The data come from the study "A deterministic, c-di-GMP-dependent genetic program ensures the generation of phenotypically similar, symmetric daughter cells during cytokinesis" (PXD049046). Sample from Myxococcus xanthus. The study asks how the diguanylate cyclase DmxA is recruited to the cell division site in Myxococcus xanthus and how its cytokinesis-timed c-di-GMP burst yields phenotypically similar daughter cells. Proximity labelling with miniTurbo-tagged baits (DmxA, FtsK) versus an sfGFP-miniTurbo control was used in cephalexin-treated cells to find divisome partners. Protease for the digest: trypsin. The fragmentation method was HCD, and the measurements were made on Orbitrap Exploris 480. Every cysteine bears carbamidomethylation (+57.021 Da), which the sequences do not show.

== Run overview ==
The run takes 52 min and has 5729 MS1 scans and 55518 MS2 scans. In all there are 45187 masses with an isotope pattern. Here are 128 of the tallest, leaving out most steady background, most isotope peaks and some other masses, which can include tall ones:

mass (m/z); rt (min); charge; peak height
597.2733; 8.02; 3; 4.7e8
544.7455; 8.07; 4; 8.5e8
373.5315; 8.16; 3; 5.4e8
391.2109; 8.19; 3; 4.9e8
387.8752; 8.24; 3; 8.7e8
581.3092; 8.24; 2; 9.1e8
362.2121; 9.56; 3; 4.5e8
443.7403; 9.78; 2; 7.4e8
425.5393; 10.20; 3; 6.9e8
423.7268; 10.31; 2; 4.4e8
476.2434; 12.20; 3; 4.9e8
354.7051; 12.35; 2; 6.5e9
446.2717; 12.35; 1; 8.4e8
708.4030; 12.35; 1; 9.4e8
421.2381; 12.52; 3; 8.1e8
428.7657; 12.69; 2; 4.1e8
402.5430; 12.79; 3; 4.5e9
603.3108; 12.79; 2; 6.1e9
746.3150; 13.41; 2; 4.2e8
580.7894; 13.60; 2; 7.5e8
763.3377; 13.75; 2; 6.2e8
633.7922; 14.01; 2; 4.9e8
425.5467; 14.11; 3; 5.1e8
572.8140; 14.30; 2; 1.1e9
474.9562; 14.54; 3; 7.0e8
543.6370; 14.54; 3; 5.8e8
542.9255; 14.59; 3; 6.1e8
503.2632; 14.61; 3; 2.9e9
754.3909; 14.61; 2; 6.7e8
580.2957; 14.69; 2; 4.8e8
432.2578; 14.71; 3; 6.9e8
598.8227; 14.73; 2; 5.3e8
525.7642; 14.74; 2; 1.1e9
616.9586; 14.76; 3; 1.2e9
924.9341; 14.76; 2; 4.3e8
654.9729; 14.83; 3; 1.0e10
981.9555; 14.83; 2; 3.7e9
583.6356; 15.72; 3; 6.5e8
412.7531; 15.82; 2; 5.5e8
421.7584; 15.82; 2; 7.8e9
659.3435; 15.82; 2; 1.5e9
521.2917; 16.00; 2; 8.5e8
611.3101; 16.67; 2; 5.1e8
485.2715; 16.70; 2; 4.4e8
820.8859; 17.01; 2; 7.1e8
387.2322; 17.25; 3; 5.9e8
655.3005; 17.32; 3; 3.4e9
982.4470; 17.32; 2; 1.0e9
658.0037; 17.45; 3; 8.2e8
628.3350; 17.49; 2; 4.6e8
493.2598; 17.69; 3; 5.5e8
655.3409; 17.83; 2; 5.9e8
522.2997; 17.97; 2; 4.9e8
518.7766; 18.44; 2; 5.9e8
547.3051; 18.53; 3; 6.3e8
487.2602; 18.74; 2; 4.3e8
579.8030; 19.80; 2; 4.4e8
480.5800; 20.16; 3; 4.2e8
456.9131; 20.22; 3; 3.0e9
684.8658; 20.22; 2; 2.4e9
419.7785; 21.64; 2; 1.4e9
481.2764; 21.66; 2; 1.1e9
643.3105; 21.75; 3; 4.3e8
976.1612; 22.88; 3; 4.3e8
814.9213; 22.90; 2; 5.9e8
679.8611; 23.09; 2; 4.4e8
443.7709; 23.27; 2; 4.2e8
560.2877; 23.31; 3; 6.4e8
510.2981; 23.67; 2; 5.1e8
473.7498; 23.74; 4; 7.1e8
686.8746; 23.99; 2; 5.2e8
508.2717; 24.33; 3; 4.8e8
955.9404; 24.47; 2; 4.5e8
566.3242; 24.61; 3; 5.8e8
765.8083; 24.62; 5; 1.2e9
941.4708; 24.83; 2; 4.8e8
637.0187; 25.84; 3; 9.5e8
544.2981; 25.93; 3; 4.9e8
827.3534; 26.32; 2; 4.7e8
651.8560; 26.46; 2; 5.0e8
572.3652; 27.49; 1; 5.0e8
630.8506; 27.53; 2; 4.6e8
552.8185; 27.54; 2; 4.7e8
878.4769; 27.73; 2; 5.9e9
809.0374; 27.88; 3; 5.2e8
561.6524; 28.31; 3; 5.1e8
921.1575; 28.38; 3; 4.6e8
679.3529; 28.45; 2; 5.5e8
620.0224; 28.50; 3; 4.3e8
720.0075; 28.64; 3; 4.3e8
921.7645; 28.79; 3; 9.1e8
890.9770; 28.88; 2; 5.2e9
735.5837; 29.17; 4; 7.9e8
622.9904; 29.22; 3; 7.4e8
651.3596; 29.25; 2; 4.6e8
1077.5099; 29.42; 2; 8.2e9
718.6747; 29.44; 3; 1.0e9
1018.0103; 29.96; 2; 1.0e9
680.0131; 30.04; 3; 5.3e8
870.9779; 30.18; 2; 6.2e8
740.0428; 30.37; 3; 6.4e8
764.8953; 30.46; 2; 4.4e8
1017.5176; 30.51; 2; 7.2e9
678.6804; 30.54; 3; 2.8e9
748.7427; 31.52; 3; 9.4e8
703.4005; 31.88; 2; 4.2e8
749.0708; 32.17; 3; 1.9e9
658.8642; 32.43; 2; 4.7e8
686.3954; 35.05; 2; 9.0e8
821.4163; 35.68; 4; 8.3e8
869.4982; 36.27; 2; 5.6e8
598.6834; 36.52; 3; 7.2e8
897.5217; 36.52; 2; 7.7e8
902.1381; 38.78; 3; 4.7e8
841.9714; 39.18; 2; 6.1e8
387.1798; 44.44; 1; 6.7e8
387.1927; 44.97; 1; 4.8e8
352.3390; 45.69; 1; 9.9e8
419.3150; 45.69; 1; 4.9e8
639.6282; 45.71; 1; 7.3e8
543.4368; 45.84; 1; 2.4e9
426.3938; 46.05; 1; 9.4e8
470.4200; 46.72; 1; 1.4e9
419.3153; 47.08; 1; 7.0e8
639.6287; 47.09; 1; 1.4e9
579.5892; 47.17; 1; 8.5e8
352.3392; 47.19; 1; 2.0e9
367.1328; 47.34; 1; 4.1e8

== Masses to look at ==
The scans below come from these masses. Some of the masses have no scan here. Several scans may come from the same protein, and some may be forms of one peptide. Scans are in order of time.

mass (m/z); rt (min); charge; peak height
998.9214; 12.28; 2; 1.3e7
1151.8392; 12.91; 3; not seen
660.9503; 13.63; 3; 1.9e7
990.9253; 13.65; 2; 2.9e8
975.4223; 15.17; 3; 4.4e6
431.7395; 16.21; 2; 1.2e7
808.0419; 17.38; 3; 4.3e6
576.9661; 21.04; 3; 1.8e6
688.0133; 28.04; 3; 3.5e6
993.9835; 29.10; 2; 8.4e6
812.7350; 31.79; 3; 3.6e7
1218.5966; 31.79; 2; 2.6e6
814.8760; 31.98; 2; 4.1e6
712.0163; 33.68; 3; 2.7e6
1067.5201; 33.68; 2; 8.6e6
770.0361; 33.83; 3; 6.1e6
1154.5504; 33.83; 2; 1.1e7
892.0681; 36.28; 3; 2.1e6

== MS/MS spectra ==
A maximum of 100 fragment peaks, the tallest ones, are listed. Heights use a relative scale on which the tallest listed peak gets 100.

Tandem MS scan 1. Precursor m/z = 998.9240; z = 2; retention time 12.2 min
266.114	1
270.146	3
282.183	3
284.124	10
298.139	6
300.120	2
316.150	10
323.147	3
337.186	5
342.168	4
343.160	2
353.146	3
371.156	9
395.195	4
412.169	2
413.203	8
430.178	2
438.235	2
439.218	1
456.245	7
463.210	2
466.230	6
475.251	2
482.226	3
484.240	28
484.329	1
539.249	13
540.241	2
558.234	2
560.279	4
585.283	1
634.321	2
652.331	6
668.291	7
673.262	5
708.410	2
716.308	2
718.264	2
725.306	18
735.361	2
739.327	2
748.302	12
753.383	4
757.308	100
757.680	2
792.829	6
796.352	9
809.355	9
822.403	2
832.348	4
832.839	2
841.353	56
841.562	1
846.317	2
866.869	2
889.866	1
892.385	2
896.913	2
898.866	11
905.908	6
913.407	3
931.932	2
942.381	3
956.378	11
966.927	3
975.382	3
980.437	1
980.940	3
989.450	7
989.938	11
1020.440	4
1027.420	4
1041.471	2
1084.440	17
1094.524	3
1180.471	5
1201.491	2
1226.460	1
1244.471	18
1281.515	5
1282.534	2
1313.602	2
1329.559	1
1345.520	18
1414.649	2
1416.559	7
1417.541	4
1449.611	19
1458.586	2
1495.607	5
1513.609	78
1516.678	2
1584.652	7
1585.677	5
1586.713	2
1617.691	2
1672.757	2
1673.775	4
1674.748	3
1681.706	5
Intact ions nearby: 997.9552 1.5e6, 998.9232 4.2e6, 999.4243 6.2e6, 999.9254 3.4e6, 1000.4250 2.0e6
Best candidate: ISDPAPATCGACGAEGSM[Oxidation]TK, very strong, 99%
Protein: Regulatory protein, FmdB family (MXAN_3699, Q1D637)
Peak assignments: 395.195 = y3 | 482.226 = y4 | 539.249 = y5 | 668.291 = y6 | 739.327 = y7 | 796.352 = y8 | 956.378 = y9 | 1027.420 = y10 | 1084.440 = y11 | 1244.471 = y12 | 1345.520 = y13 | 673.262 = y13++ | 1416.559 = y14 | 1513.609 = y15 | 757.308 = y15++ | 1584.652 = y16 | 792.829 = y16++ | 1681.706 = y17 | 841.353 = y17++ | 898.866 = y18++ | 942.381 = y19++ | 316.150 = b3 | 413.203 = b4 | 484.240 = b5 | 652.331 = b7 | 753.383 = b8 | 913.407 = b9 | 1041.471 = b11 | 1201.491 = b12 | 1329.559 = b14 | 1458.586 = b15 | 475.251 = y5-CH4SO | 892.385 = y9-CH4SO | 1020.440 = y11-CH4SO | 1180.471 = y12-CH4SO | 1226.460 = y12-H2O | 1281.515 = y13-CH4SO | 1449.611 = y15-CH4SO | 1495.607 = y15-H2O | 725.306 = y15-CH4SO++ | 748.302 = y15-H2O++ | 1617.691 = y17-CH4SO | 809.355 = y17-CH4SO++ | 832.348 = y17-H2O++ | 832.839 = y17-NH3++ | 866.869 = y18-CH4SO++ | 889.866 = y18-H2O++ | 298.139 = b3-H2O | 466.230 = b5-H2O | 634.321 = b7-H2O | 735.361 = b8-H2O | 456.245 = a5 | 966.927 = precursor-CH4SO++ | 270.146 = internal PAT | 284.124 = internal DPA | 300.120 = internal SDP | 337.186 = internal PAPA | 371.156 = internal SDPA | 430.178 = internal PATC | 438.235 = internal PAPAT | 558.234 = internal PATCGA

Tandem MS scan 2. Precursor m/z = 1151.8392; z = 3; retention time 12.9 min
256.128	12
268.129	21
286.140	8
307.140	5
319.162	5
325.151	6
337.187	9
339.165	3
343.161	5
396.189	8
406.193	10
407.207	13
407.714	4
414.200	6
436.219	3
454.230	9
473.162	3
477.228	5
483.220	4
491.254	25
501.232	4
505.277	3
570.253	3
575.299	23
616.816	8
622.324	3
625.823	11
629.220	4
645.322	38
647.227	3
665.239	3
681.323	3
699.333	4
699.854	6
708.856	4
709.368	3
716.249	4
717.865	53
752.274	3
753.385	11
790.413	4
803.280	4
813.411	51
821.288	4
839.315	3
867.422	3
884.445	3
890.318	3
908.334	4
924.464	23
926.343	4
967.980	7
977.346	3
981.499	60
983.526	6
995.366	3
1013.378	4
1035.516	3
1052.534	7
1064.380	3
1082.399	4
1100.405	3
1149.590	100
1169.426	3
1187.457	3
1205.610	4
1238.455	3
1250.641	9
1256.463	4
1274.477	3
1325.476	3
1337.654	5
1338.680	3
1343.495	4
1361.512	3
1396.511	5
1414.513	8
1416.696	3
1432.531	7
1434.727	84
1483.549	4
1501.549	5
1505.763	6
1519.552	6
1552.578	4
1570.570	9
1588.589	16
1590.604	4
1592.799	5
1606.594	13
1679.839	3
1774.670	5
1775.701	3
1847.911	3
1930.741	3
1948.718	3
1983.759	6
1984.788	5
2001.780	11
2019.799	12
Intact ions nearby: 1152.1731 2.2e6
Best candidate: DGGSSSSSSSSSSSSSASSPASSAPSTPAPAPAPAASGDK, very strong, 99%
Protein: Regulatory protein, FmdB family (MXAN_3699, Q1D637)
Peak assignments: 319.162 = y3 | 406.193 = y4 | 477.228 = y5 | 645.322 = y7 | 813.411 = y9 | 407.207 = y9++ | 884.445 = y10 | 981.499 = y11 | 491.254 = y11++ | 1052.534 = y12 | 1149.590 = y13 | 575.299 = y13++ | 1250.641 = y14 | 625.823 = y14++ | 1337.654 = y15 | 1434.727 = y16 | 717.865 = y16++ | 1505.763 = y17 | 753.385 = y17++ | 1592.799 = y18 | 1679.839 = y19 | 1847.911 = y21 | 924.464 = y21++ | 967.980 = y22++ | 665.239 = b8 | 752.274 = b9 | 839.315 = b10 | 926.343 = b11 | 1013.378 = b12 | 1100.405 = b13 | 1274.477 = b15 | 1361.512 = b16 | 1432.531 = b17 | 1519.552 = b18 | 1606.594 = b19 | 1774.670 = b21 | 2019.799 = b24 | 699.333 = y8-NH3 | 867.422 = y10-NH3 | 1035.516 = y12-NH3 | 616.816 = y14-H2O++ | 1416.696 = y16-H2O | 708.856 = y16-H2O++ | 473.162 = b6-H2O | 647.227 = b8-H2O | 821.288 = b10-H2O | 908.334 = b11-H2O | 995.366 = b12-H2O | 1082.399 = b13-H2O | 1169.426 = b14-H2O | 1256.463 = b15-H2O | 1343.495 = b16-H2O | 1414.513 = b17-H2O | 1501.549 = b18-H2O | 1588.589 = b19-H2O | 1930.741 = b23-H2O | 2001.780 = b24-H2O | 256.128 = internal SPA | 268.129 = internal PST-H2O | 286.140 = internal PST | 337.187 = internal PAPA | 343.161 = internal ASSP | 414.200 = internal PASSA | 454.230 = internal PSTPA | 505.277 = internal PAPAPA

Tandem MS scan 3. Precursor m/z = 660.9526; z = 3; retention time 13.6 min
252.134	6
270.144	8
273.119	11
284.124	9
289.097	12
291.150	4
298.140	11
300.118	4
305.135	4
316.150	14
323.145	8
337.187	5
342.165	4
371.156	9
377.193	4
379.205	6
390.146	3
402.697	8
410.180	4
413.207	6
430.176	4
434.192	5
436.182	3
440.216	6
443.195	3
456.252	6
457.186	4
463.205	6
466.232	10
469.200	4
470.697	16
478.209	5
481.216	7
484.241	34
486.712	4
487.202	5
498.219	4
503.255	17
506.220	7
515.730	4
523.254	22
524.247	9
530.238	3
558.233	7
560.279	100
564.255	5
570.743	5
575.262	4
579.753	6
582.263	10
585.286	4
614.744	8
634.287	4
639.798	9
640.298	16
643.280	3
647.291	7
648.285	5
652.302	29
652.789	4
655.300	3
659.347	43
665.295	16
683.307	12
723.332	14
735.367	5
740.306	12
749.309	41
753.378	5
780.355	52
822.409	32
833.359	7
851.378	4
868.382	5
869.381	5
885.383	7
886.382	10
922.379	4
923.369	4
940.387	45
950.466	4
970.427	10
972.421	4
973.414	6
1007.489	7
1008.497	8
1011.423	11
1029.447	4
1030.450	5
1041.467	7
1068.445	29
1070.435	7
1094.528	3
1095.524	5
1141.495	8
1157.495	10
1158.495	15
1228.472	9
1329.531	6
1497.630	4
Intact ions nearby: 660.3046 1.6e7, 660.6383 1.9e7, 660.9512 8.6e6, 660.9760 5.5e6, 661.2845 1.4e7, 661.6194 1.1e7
Relative to scan 1, the neutral mass is about 16.00 Da lighter. Shared peaks include that scan's b3, b4, b5, b8 and b11. Shifted by that mass: that scan's y3 to 379.205, y4 to 466.232, y5 to 523.254, y6 to 652.302, y7 to 723.332.
Best candidate: ISDPAPATCGACGAEGSMTK, very strong, 99%
Protein: Regulatory protein, FmdB family (MXAN_3699, Q1D637)
Peak assignments: 379.205 = y3 | 466.232 = y4 | 523.254 = y5 | 652.302 = y6 | 723.332 = y7 | 780.355 = y8 | 940.387 = y9 | 470.697 = y9++ | 1011.423 = y10 | 506.220 = y10++ | 1068.445 = y11 | 1228.472 = y12 | 614.744 = y12++ | 1497.630 = y15 | 749.309 = y15++ | 833.359 = y17++ | 316.150 = b3 | 413.207 = b4 | 484.241 = b5 | 753.378 = b8 | 970.427 = b10 | 1041.467 = b11 | 634.287 = y6-H2O | 922.379 = y9-H2O | 923.369 = y9-NH3 | 740.306 = y15-H2O++ | 298.140 = b3-H2O | 735.367 = b8-H2O | 252.134 = internal PAT-H2O | 270.144 = internal PAT | 284.124 = internal DPA | 289.097 = internal CGA | 300.118 = internal SDP | 337.187 = internal PAPA | 371.156 = internal SDPA | 390.146 = internal ATCG | 430.176 = internal PATC | 558.233 = internal PATCGA

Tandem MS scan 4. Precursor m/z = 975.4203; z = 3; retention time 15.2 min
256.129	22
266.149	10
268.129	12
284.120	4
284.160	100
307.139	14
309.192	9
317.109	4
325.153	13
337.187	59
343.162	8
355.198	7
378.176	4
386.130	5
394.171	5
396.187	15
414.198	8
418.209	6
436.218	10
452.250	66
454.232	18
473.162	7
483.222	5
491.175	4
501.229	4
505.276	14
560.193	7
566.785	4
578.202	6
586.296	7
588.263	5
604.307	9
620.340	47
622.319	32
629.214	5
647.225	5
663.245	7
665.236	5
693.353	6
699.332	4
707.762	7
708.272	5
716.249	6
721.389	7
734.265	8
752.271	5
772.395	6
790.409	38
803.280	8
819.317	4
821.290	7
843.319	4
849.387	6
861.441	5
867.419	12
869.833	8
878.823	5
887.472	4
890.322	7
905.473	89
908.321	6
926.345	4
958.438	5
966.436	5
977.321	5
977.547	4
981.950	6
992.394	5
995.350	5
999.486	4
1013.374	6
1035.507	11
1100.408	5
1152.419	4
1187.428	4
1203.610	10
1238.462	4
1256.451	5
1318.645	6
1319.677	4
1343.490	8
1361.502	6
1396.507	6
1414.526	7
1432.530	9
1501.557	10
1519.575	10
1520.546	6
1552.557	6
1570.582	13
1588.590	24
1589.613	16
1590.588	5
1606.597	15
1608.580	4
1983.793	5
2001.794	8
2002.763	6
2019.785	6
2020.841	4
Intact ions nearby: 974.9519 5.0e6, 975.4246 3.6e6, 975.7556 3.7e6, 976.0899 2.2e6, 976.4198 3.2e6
Against scan 2, this peptide measures about 529.26 Da lighter. Recurring here: that scan's b11, b12, b13, b16, b17, b18, b19 and b24. Shifted by that mass: scan 2's y9 to 284.160 (y3 here), y10 to 355.198 (y4 here), y11 to 452.250 (y5 here), y13 to 620.340 (y7 here), y14 to 721.389 (y8 here).
Best candidate: DGGSSSSSSSSSSSSSASSPASSAPSTPAPAPAP, very strong, 99%
Protein: Regulatory protein, FmdB family (MXAN_3699, Q1D637)
Peak assignments: 284.160 = y3 | 355.198 = y4 | 452.250 = y5 | 620.340 = y7 | 721.389 = y8 | 905.473 = y10 | 317.109 = b4 | 491.175 = b6 | 578.202 = b7 | 665.236 = b8 | 752.271 = b9 | 926.345 = b11 | 1013.374 = b12 | 1100.408 = b13 | 1187.428 = b14 | 1361.502 = b16 | 1432.530 = b17 | 1519.575 = b18 | 1606.597 = b19 | 2019.785 = b24 | 266.149 = y3-H2O | 337.187 = y4-H2O | 790.409 = y9-H2O | 887.472 = y10-H2O | 1203.610 = y14-H2O | 386.130 = b5-H2O | 473.162 = b6-H2O | 560.193 = b7-H2O | 647.225 = b8-H2O | 734.265 = b9-H2O | 821.290 = b10-H2O | 908.321 = b11-H2O | 995.350 = b12-H2O | 1256.451 = b15-H2O | 1343.490 = b16-H2O | 1414.526 = b17-H2O | 1501.557 = b18-H2O | 1588.590 = b19-H2O | 2001.794 = b24-H2O | 256.129 = internal SPA | 343.162 = internal ASSP | 414.198 = internal PASSA | 454.232 = internal PSTPA | 505.276 = internal PAPAPA

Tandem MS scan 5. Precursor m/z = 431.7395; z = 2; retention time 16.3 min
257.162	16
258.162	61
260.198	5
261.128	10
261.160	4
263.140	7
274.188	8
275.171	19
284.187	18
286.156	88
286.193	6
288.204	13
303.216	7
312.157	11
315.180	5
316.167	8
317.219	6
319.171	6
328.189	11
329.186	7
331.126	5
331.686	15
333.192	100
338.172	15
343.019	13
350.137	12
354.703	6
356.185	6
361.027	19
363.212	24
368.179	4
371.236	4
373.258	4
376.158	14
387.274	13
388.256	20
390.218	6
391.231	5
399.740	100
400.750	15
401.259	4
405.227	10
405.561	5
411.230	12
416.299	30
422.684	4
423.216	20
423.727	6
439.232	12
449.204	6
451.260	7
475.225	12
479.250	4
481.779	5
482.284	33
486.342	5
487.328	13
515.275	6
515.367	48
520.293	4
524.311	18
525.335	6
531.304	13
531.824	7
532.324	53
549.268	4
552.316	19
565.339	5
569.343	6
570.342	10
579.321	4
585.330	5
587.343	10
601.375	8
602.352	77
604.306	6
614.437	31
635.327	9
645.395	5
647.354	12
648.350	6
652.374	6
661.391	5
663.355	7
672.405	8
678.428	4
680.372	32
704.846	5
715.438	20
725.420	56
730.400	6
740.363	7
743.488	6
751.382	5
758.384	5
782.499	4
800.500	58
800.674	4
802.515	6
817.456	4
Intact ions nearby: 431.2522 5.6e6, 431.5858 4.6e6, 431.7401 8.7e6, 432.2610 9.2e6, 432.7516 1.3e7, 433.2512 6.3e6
Best candidate: M[Oxidation]IDVLQK, strong, 90%
Protein: Regulatory protein, FmdB family (MXAN_3699, Q1D637)
Peak assignments: 275.171 = y2 | 388.256 = y3 | 487.328 = y4 | 602.352 = y5 | 715.438 = y6 | 261.128 = b2 | 376.158 = b3 | 475.225 = b4 | 257.162 = y2-H2O | 371.236 = y3-NH3 | 585.330 = y5-NH3 | 312.157 = b3-CH4SO | 524.311 = b5-CH4SO | 652.374 = b6-CH4SO | 399.740 = precursor-CH4SO++
Likely co-fragmented peptide: TQVYGEVVLRK, charge 3, m/z 431.25; its peaks: 303.216 = y2 | 329.186 = b3 | 416.299 = y3 | 515.367 = y4 | 549.268 = b5 | 614.437 = y5 | 800.500 = y7

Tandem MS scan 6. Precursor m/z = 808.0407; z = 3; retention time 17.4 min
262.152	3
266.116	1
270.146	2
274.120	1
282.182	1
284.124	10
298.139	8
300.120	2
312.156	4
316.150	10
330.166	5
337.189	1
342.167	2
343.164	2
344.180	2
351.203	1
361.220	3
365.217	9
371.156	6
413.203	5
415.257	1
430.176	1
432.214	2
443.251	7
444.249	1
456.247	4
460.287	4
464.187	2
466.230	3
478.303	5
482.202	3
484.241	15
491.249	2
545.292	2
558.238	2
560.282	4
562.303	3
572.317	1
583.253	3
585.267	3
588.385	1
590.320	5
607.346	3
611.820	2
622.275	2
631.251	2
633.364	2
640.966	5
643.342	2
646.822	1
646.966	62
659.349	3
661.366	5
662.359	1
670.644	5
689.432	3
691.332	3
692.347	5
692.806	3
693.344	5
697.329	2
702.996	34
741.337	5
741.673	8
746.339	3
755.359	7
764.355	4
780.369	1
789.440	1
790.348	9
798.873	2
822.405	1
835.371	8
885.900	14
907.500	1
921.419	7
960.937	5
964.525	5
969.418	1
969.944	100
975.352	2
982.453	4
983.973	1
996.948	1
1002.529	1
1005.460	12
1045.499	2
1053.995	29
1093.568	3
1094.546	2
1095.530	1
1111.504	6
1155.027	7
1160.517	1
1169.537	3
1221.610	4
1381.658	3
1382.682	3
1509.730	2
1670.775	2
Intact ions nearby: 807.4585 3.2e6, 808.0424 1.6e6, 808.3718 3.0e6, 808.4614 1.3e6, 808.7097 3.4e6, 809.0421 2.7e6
Compared with scan 3, the neutral mass is about 441.26 Da heavier. The peaks in common include scan 3's b3, b4 and b5. Shifted by that mass: that scan's y4 to 907.500 (y8 here), y5 to 964.525 (y9 here), y6 to 1093.568 (y10 here), y8 to 1221.610 (y12 here), y9 to 1381.658 (y13 here).
Best candidate: ISDPAPATCGACGAEGSMTKVVSR, very strong, 99%
Protein: Regulatory protein, FmdB family (MXAN_3699, Q1D637)
Peak assignments: 262.152 = y2 | 361.220 = y3 | 460.287 = y4 | 588.385 = y5 | 689.432 = y6 | 907.500 = y8 | 964.525 = y9 | 1093.568 = y10 | 1221.610 = y12 | 1381.658 = y13 | 691.332 = y13++ | 1509.730 = y15 | 755.359 = y15++ | 835.371 = y16++ | 885.900 = y17++ | 921.419 = y18++ | 969.944 = y19++ | 1005.460 = y20++ | 1053.995 = y21++ | 702.996 = y21+++ | 1111.504 = y22++ | 741.337 = y22+++ | 1155.027 = y23++ | 316.150 = b3 | 413.203 = b4 | 484.241 = b5 | 960.937 = y19-H2O++ | 996.948 = y20-NH3++ | 298.139 = b3-H2O | 466.230 = b5-H2O | 456.247 = a5 | 270.146 = internal PAT | 284.124 = internal DPA | 300.120 = internal SDP | 337.189 = internal PAPA | 371.156 = internal SDPA | 430.176 = internal PATC | 558.238 = internal PATCGA | 741.673 = y22+++ isotope

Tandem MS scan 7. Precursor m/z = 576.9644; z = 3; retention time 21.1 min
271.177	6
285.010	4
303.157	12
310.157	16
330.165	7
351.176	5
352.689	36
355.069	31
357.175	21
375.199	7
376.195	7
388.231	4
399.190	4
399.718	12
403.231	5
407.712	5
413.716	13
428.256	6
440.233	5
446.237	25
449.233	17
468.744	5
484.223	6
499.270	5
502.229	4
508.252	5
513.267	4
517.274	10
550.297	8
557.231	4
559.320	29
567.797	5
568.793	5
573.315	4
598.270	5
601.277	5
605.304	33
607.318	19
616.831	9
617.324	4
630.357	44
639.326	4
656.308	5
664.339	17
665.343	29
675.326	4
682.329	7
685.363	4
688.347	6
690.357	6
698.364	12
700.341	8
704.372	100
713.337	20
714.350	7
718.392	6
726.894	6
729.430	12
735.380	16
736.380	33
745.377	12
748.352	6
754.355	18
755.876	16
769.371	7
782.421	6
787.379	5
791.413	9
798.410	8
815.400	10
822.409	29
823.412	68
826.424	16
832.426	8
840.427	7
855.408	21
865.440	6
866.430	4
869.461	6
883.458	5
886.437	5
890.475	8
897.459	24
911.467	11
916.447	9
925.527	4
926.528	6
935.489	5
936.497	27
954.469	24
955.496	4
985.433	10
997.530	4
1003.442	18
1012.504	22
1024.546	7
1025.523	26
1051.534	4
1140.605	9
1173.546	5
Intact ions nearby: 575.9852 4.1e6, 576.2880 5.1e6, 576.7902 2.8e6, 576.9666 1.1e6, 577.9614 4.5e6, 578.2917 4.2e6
Best candidate: SRDK[Biotin]LAQPGFVER, strong, 85%
Protein: Oxidoreductase (BHS09_21570, A0AAE6G2B9)
Peak assignments: 403.231 = y3 | 550.297 = y4 | 607.318 = y5 | 704.372 = y6 | 352.689 = y6++ | 832.426 = y7 | 713.337 = b4 | 357.175 = b4++ | 826.424 = b5 | 413.716 = b5++ | 897.459 = b6 | 449.233 = b6++ | 1025.523 = b7 | 513.267 = b7++ | 815.400 = y7-NH3 | 407.712 = y7-H2O++ | 886.437 = y8-NH3 | 440.233 = b6-H2O++ | 769.371 = b12-NH3++ | 869.461 = a6 | 997.530 = a7

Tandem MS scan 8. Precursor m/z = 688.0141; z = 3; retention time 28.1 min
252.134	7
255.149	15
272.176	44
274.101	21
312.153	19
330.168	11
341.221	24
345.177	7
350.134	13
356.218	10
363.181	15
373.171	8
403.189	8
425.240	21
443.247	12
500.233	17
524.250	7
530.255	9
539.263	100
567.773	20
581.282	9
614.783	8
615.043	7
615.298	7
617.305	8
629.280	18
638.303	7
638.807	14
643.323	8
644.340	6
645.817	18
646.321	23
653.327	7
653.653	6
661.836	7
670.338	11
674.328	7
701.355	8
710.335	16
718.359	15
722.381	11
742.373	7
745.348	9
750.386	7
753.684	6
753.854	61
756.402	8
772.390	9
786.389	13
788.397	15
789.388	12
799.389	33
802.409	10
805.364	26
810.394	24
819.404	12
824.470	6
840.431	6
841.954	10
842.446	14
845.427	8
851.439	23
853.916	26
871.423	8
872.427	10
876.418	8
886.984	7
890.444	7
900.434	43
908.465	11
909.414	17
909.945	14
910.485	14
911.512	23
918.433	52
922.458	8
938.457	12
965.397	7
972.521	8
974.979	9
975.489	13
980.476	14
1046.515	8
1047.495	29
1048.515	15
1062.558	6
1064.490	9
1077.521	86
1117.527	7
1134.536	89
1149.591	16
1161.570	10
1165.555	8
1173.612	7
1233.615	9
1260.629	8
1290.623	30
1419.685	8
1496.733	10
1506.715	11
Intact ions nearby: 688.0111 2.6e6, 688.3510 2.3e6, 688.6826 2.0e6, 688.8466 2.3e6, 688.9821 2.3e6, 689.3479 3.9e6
Best candidate: IIESISEGVSFTGLEHGMR, very strong, 99%
Protein: Protein tyrosine phosphatase (BHS09_09340, A0AAE6KRJ5)
Peak assignments: 363.181 = y3 | 500.233 = y4 | 629.280 = y5 | 742.373 = y6 | 799.389 = y7 | 900.434 = y8 | 1047.495 = y9 | 524.250 = y9++ | 1134.536 = y10 | 567.773 = y10++ | 1233.615 = y11 | 617.305 = y11++ | 1290.623 = y12 | 645.817 = y12++ | 1419.685 = y13 | 710.335 = y13++ | 1506.715 = y14 | 753.854 = y14++ | 810.394 = y15++ | 853.916 = y16++ | 918.433 = y17++ | 974.979 = y18++ | 356.218 = b3 | 443.247 = b4 | 1117.527 = y10-NH3 | 745.348 = y14-NH3++ | 909.414 = y17-H2O++ | 425.240 = b4-H2O | 910.485 = b9-H2O | 274.101 = internal SEG | 312.153 = internal IES-H2O | 330.168 = internal IES | 373.171 = internal SEGV | 646.321 = y12++ isotope

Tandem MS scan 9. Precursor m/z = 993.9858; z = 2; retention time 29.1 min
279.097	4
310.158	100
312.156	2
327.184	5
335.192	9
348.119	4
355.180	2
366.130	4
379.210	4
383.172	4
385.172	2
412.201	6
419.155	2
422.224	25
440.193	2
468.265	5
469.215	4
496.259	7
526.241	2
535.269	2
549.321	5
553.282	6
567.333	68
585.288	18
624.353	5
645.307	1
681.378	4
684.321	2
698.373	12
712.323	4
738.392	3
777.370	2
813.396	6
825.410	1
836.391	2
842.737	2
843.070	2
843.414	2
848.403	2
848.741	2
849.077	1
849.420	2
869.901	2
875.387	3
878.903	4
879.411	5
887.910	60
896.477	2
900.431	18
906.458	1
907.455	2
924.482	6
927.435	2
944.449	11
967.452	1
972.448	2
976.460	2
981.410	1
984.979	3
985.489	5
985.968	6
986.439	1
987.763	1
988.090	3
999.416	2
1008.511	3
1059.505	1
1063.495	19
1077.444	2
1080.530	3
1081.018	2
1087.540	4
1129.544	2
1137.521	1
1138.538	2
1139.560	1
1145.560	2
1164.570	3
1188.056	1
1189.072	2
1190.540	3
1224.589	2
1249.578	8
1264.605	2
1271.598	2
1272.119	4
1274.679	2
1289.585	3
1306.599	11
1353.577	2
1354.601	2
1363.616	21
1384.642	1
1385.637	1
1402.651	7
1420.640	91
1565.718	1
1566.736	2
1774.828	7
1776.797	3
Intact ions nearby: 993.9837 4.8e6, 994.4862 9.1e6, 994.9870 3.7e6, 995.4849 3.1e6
Best candidate: VLK[Biotin]GGGWYSDLYSSTK, strong, 90%
Protein: Regulatory protein, FmdB family (MXAN_3699, Q1D637)
Peak assignments: 335.192 = y3 | 422.224 = y4 | 585.288 = y5 | 698.373 = y6 | 813.396 = y7 | 900.431 = y8 | 1063.495 = y9 | 1249.578 = y10 | 1306.599 = y11 | 1363.616 = y12 | 1420.640 = y13 | 1774.828 = y14 | 887.910 = y14++ | 944.449 = y15++ | 567.333 = b3 | 624.353 = b4 | 681.378 = b5 | 738.392 = b6 | 924.482 = b7 | 1087.540 = b8 | 1289.585 = b10 | 645.307 = b10++ | 878.903 = y14-H2O++ | 549.321 = b3-H2O | 906.458 = b7-H2O | 907.455 = b7-NH3 | 535.269 = b8-H2O++ | 1271.598 = b10-H2O | 896.477 = a7 | 984.979 = precursor-H2O++ | 348.119 = internal YSD-H2O | 366.130 = internal YSD | 412.201 = internal K[Biotin]G | 468.265 = internal LK[Biotin] | 526.241 = internal K[Biotin]GGG | 879.411 = y14-H2O++ isotope

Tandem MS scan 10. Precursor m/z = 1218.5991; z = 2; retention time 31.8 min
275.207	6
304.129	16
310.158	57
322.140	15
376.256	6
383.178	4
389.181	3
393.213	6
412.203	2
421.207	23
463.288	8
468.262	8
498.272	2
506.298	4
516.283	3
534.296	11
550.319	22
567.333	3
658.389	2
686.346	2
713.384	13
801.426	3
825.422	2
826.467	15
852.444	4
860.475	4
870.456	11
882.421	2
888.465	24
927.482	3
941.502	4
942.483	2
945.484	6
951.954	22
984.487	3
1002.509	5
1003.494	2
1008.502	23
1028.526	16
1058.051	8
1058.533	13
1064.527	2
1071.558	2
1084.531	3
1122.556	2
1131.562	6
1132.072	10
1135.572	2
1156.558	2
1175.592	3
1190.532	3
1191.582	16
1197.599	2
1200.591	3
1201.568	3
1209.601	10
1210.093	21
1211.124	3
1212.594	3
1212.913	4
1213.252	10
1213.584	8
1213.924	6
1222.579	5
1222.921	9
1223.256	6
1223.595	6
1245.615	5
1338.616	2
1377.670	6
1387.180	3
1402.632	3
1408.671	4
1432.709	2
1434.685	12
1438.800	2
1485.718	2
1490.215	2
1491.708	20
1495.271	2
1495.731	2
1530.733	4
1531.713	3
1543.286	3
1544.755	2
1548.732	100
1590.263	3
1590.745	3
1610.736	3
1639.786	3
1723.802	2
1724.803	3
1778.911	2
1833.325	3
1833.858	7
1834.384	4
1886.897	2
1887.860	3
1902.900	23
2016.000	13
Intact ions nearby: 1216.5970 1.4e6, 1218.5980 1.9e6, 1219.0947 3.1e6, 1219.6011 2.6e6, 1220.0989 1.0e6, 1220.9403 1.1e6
Best candidate: SSFVLK[Biotin]GGGWYSDLYSSTKK, strong, 90%
Protein: Regulatory protein, FmdB family (MXAN_3699, Q1D637)
Peak assignments: 275.207 = y2 | 376.256 = y3 | 463.288 = y4 | 550.319 = y5 | 713.384 = y6 | 826.467 = y7 | 941.502 = y8 | 1028.526 = y9 | 1191.582 = y10 | 1377.670 = y11 | 1434.685 = y12 | 1491.708 = y13 | 1548.732 = y14 | 1902.900 = y15 | 951.954 = y15++ | 2016.000 = y16 | 1008.502 = y16++ | 1058.051 = y17++ | 1131.562 = y18++ | 322.140 = b3 | 421.207 = b4 | 534.296 = b5 | 888.465 = b6 | 945.484 = b7 | 1002.509 = b8 | 1245.615 = b10 | 1408.671 = b11 | 1610.736 = b13 | 1723.802 = b14 | 1886.897 = b15 | 1530.733 = y14-H2O | 1531.713 = y14-NH3 | 1122.556 = y18-H2O++ | 304.129 = b3-H2O | 516.283 = b5-H2O | 870.456 = b6-H2O | 927.482 = b7-H2O | 984.487 = b8-H2O | 393.213 = a4 | 506.298 = a5 | 860.475 = a6 | 1209.601 = precursor-H2O++ | 1210.093 = precursor-NH3++ | 412.203 = internal K[Biotin]G | 468.262 = internal LK[Biotin] | 567.333 = internal VLK[Biotin] | 1132.072 = y18++ isotope | 1724.803 = b14 isotope

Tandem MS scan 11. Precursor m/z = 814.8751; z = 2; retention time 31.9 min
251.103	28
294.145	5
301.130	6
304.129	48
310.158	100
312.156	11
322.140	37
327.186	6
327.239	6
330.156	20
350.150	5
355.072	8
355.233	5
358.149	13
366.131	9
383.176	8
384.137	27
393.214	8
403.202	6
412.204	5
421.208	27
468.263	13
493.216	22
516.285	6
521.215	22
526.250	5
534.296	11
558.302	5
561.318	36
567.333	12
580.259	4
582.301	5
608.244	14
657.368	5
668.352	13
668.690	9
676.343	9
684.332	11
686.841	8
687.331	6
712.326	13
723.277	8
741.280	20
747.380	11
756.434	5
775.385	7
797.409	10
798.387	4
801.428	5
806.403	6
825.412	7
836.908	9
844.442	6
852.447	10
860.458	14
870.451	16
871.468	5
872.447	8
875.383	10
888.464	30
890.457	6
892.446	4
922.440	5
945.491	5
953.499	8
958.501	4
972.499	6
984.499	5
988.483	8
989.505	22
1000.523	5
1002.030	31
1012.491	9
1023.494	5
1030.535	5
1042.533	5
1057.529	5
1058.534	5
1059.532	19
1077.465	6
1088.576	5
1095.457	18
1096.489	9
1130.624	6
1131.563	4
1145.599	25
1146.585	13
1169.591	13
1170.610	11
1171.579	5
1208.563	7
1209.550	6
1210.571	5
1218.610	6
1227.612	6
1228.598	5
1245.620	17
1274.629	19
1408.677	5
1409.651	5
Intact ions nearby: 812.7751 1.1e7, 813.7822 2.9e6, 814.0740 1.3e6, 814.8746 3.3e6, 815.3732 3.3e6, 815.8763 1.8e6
Against scan 10, the neutral mass is about 807.45 Da lighter. Recurring here: scan 10's b3, b4, b5, b6, b7, b10 and b11. Shifted by that mass: scan 10's y10 to 384.137 (y3 here), y14 to 741.280 (y7 here), y15 to 1095.457 (y8 here), y16 to 1208.563 (y9 here).
Best candidate: SSFVLK[Biotin]GGGWYSD, strong, 90%
Protein: Regulatory protein, FmdB family (MXAN_3699, Q1D637)
Peak assignments: 384.137 = y3 | 741.280 = y7 | 1095.457 = y8 | 1208.563 = y9 | 322.140 = b3 | 421.208 = b4 | 534.296 = b5 | 888.464 = b6 | 945.491 = b7 | 1059.532 = b9 | 1245.620 = b10 | 1408.677 = b11 | 366.131 = y3-H2O | 723.277 = y7-H2O | 1077.465 = y8-H2O | 304.129 = b3-H2O | 403.202 = b4-H2O | 516.285 = b5-H2O | 870.451 = b6-H2O | 984.499 = b8-H2O | 1227.612 = b10-H2O | 1228.598 = b10-NH3 | 294.145 = a3 | 393.214 = a4 | 301.130 = internal GGW | 358.149 = internal GGGW | 567.333 = internal VLK[Biotin]

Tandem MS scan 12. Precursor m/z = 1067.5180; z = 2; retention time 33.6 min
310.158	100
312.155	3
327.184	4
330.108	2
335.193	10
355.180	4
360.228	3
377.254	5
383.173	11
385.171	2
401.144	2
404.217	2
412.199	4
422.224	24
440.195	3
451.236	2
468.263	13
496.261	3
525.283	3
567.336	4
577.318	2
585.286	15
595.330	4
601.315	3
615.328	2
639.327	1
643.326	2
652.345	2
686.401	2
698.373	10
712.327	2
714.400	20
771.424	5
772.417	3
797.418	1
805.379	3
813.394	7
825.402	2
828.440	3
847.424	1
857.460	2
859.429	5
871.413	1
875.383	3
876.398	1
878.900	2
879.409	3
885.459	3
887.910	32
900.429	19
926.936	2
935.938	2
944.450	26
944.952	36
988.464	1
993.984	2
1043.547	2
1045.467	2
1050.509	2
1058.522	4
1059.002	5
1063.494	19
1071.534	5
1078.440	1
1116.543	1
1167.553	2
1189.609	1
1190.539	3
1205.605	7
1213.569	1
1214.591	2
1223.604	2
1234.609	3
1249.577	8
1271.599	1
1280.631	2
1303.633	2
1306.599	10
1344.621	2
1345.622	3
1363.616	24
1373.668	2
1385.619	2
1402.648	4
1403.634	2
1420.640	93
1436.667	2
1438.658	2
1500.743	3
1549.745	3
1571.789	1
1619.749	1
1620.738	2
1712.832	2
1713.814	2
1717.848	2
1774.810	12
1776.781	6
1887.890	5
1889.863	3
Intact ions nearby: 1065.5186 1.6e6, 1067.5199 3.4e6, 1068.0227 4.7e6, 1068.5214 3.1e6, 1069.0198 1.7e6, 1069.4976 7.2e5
Compared with scan 9, this peptide measures about 147.06 Da heavier. The peaks in common include scan 9's y9, y10, y11, y12, y13, y14, y14++ and y15++. Shifted by that mass: scan 9's b3 to 714.400 (b4 here), b4 to 771.424 (b5 here), b5 to 828.440 (b6 here), b6 to 885.459 (b7 here), b7 to 1071.534 (b8 here).
Best candidate: FVLK[Biotin]GGGWYSDLYSSTK, strong, 90%
Protein: Regulatory protein, FmdB family (MXAN_3699, Q1D637)
Peak assignments: 335.193 = y3 | 422.224 = y4 | 585.286 = y5 | 698.373 = y6 | 813.394 = y7 | 900.429 = y8 | 1063.494 = y9 | 1249.577 = y10 | 1306.599 = y11 | 1363.616 = y12 | 1420.640 = y13 | 1774.810 = y14 | 887.910 = y14++ | 1887.890 = y15 | 944.450 = y15++ | 993.984 = y16++ | 360.228 = b3 | 714.400 = b4 | 771.424 = b5 | 828.440 = b6 | 885.459 = b7 | 1071.534 = b8 | 1234.609 = b9 | 1436.667 = b11 | 1549.745 = b12 | 404.217 = y4-H2O | 878.900 = y14-H2O++ | 935.938 = y15-NH3++ | 1303.633 = b10-H2O | 686.401 = a4 | 1043.547 = a8 | 1058.522 = precursor-H2O++ | 1059.002 = precursor-NH3++ | 412.199 = internal K[Biotin]G | 468.263 = internal LK[Biotin] | 525.283 = internal LK[Biotin]G | 567.336 = internal VLK[Biotin] | 879.409 = y14-H2O++ isotope | 944.952 = y15++ isotope

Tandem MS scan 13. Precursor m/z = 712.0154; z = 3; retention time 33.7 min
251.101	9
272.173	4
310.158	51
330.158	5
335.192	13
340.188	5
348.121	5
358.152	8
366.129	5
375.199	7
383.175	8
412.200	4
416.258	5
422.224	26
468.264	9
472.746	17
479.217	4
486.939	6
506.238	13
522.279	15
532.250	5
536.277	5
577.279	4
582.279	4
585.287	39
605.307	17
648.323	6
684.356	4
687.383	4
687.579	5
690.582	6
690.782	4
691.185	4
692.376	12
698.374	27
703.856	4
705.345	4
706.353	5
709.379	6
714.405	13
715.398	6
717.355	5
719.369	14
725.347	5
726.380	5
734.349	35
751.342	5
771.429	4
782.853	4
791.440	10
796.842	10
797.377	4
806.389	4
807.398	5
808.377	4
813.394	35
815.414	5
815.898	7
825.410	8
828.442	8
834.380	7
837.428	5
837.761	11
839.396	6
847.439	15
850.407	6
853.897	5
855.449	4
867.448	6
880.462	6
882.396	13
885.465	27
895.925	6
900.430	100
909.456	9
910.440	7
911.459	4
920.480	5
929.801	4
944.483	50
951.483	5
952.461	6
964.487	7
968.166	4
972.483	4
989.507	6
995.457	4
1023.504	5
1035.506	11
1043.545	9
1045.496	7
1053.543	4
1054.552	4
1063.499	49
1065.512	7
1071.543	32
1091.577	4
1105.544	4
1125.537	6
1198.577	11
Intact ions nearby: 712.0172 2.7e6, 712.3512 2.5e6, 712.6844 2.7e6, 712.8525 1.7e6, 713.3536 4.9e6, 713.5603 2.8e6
The same neutral mass as scan 12, in a different charge state and at about the same time. The peaks in common include that scan's b8, y3, y4, y5, y6, y7, y8 and y9.
Best candidate: FVLK[Biotin]GGGWYSDLYSSTK, strong, 90%
Protein: Regulatory protein, FmdB family (MXAN_3699, Q1D637)
Peak assignments: 335.192 = y3 | 422.224 = y4 | 585.287 = y5 | 698.374 = y6 | 813.394 = y7 | 900.430 = y8 | 1063.499 = y9 | 532.250 = y9++ | 714.405 = b4 | 771.429 = b5 | 828.442 = b6 | 885.465 = b7 | 1071.543 = b8 | 536.277 = b8++ | 867.448 = b7-H2O | 1053.543 = b8-H2O | 1043.545 = a8 | 348.121 = internal YSD-H2O | 358.152 = internal GGGW | 366.129 = internal YSD | 479.217 = internal YSDL | 1054.552 = b8-H2O isotope

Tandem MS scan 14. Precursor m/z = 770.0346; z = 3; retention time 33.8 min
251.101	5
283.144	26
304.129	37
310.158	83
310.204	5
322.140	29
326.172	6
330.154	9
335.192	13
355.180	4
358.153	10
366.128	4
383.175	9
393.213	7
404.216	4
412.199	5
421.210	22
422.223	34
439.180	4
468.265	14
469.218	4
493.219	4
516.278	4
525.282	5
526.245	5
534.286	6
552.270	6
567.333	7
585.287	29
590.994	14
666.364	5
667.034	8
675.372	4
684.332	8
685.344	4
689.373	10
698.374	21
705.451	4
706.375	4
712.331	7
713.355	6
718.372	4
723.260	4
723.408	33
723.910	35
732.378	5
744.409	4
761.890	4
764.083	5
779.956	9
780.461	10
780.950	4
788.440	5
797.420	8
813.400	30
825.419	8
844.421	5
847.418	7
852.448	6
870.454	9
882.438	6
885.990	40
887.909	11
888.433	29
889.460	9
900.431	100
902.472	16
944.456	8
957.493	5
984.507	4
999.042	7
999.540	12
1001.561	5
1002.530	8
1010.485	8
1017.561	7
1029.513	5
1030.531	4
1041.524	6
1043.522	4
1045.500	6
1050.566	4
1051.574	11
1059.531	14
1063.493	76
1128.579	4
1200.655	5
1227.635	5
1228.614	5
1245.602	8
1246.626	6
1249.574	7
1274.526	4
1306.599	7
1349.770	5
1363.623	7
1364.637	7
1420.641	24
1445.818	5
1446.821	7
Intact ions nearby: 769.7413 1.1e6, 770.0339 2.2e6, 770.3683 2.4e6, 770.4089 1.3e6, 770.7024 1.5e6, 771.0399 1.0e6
Relative to scan 10, this peptide measures about 128.10 Da lighter. The peaks in common include that scan's b3, b4, b5 and b10. Moved by the same mass: scan 10's y4 to 335.192 (y3 here), y5 to 422.223 (y4 here), y6 to 585.287 (y5 here), y7 to 698.374 (y6 here), y8 to 813.400 (y7 here).
Best candidate: SSFVLK[Biotin]GGGWYSDLYSSTK, strong, 90%
Protein: Regulatory protein, FmdB family (MXAN_3699, Q1D637)
Peak assignments: 335.192 = y3 | 422.223 = y4 | 585.287 = y5 | 698.374 = y6 | 813.400 = y7 | 900.431 = y8 | 1063.493 = y9 | 1249.574 = y10 | 1306.599 = y11 | 1363.623 = y12 | 1420.641 = y13 | 887.909 = y14++ | 944.456 = y15++ | 322.140 = b3 | 421.210 = b4 | 534.286 = b5 | 1059.531 = b9 | 1245.602 = b10 | 404.216 = y4-H2O | 304.129 = b3-H2O | 516.278 = b5-H2O | 870.454 = b6-H2O | 984.507 = b8-H2O | 1041.524 = b9-H2O | 393.213 = a4 | 251.101 = internal YS | 358.153 = internal GGGW | 366.128 = internal YSD | 412.199 = internal K[Biotin]G | 439.180 = internal YSST | 468.265 = internal LK[Biotin] | 525.282 = internal LK[Biotin]G | 526.245 = internal K[Biotin]GGG | 567.333 = internal VLK[Biotin] | 1364.637 = y12 isotope

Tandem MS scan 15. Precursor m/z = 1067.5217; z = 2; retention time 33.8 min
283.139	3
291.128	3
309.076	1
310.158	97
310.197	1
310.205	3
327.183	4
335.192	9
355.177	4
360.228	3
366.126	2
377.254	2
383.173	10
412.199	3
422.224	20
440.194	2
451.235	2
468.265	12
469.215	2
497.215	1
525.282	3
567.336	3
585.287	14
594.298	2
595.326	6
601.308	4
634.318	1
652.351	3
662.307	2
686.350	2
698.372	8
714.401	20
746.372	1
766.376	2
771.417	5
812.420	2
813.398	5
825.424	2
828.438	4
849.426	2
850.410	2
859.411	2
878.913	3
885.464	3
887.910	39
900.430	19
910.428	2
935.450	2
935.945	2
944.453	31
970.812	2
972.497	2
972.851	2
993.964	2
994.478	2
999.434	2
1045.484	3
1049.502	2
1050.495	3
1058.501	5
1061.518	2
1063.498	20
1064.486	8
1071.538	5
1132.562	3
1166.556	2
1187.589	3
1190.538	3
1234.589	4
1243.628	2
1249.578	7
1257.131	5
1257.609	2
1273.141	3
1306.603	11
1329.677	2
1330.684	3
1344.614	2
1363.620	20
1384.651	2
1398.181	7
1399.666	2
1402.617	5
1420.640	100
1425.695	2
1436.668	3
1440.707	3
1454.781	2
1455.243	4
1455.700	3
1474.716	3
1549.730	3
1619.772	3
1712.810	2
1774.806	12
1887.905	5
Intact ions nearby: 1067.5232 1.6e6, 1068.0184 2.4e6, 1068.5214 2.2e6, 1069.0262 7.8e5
The same neutral mass as scan 13, in a different charge state and at about the same time. Recurring here: that scan's b8, y3, y4, y5, y6, y7, y8 and y9.
Best candidate: FVLK[Biotin]GGGWYSDLYSSTK, strong, 90%
Protein: Regulatory protein, FmdB family (MXAN_3699, Q1D637)
Peak assignments: 335.192 = y3 | 422.224 = y4 | 585.287 = y5 | 698.372 = y6 | 813.398 = y7 | 900.430 = y8 | 1063.498 = y9 | 1249.578 = y10 | 1306.603 = y11 | 1363.620 = y12 | 1420.640 = y13 | 1774.806 = y14 | 887.910 = y14++ | 1887.905 = y15 | 944.453 = y15++ | 360.228 = b3 | 714.401 = b4 | 771.417 = b5 | 828.438 = b6 | 885.464 = b7 | 1071.538 = b8 | 1436.668 = b11 | 1549.730 = b12 | 1712.810 = b13 | 994.478 = b16++ | 1045.484 = y9-H2O | 1402.617 = y13-H2O | 878.913 = y14-H2O++ | 935.450 = y15-H2O++ | 935.945 = y15-NH3++ | 766.376 = b12-H2O++ | 1058.501 = precursor-H2O++ | 412.199 = internal K[Biotin]G | 468.265 = internal LK[Biotin] | 525.282 = internal LK[Biotin]G | 567.336 = internal VLK[Biotin]

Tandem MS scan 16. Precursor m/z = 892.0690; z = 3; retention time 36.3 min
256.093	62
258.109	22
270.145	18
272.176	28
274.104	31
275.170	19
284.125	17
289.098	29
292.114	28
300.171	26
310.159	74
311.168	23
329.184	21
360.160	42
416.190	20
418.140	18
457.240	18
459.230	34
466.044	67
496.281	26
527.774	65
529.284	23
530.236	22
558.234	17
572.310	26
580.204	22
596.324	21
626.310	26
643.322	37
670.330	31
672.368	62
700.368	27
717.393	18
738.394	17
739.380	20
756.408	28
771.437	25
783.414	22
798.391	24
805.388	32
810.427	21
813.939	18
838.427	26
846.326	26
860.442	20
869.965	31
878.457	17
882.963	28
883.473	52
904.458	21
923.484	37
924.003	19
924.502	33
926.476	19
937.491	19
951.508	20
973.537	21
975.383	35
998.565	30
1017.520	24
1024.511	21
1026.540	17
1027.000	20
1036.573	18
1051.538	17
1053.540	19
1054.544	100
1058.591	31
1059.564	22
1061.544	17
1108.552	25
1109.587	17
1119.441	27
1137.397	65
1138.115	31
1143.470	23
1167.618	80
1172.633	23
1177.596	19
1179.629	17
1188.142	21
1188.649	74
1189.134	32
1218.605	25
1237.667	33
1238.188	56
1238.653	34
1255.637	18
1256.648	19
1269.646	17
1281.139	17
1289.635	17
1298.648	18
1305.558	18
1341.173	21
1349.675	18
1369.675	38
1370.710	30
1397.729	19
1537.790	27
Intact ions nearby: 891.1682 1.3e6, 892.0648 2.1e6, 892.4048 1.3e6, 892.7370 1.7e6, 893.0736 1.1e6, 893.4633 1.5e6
Best candidate: MIDVLQK[Biotin]ISDPAPATCGACGAEGS, weak, 40%
Protein: Regulatory protein, FmdB family (MXAN_3699, Q1D637), if the peptide is right
Peak assignments: 292.114 = y3 | 580.204 = y6 | 360.160 = b3 | 459.230 = b4 | 572.310 = b5 | 700.368 = b6 | 1054.544 = b7 | 527.774 = b7++ | 1167.618 = b8 | 1369.675 = b10 | 1537.790 = b12 | 274.104 = y3-H2O

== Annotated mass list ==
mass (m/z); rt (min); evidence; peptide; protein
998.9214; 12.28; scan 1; ISDPAPATCGACGAEGSM[Oxidation]TK; Regulatory protein, FmdB family (Q1D637)
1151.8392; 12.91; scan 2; DGGSSSSSSSSSSSSSASSPASSAPSTPAPAPAPAASGDK; Regulatory protein, FmdB family (Q1D637)
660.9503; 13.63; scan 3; ISDPAPATCGACGAEGSMTK; Regulatory protein, FmdB family (Q1D637)
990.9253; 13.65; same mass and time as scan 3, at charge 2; ISDPAPATCGACGAEGSMTK; Regulatory protein, FmdB family (Q1D637)
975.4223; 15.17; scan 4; DGGSSSSSSSSSSSSSASSPASSAPSTPAPAPAP; Regulatory protein, FmdB family (Q1D637)
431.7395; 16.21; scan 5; M[Oxidation]IDVLQK; Regulatory protein, FmdB family (Q1D637)
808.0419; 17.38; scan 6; ISDPAPATCGACGAEGSMTKVVSR; Regulatory protein, FmdB family (Q1D637)
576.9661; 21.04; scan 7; SRDK[Biotin]LAQPGFVER; Oxidoreductase (A0AAE6G2B9)
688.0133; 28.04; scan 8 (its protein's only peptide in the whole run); IIESISEGVSFTGLEHGMR; Protein tyrosine phosphatase (A0AAE6KRJ5) (rests on one peptide)
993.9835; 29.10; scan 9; VLK[Biotin]GGGWYSDLYSSTK; Regulatory protein, FmdB family (Q1D637)
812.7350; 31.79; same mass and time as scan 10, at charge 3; SSFVLK[Biotin]GGGWYSDLYSSTKK; Regulatory protein, FmdB family (Q1D637)
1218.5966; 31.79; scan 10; SSFVLK[Biotin]GGGWYSDLYSSTKK; Regulatory protein, FmdB family (Q1D637)
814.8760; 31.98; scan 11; SSFVLK[Biotin]GGGWYSD; Regulatory protein, FmdB family (Q1D637)
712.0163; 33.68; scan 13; FVLK[Biotin]GGGWYSDLYSSTK; Regulatory protein, FmdB family (Q1D637)
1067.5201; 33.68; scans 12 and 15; FVLK[Biotin]GGGWYSDLYSSTK; Regulatory protein, FmdB family (Q1D637)
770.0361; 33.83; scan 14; SSFVLK[Biotin]GGGWYSDLYSSTK; Regulatory protein, FmdB family (Q1D637)
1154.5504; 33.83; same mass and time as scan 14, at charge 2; SSFVLK[Biotin]GGGWYSDLYSSTK; Regulatory protein, FmdB family (Q1D637)
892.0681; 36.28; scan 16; MIDVLQK[Biotin]ISDPAPATCGACGAEGS (only a guess); Regulatory protein, FmdB family (Q1D637), if the peptide is right

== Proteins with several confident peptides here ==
- Scans 1, 2, 3, 4, 5, 6, 9, 10, 11, 12, 13, 14 and 15: 10 peptides of Regulatory protein, FmdB family (MXAN_3699, Q1D637). These scans cover residues 14-104 of its 105 residues. Scan 16 may belong here too.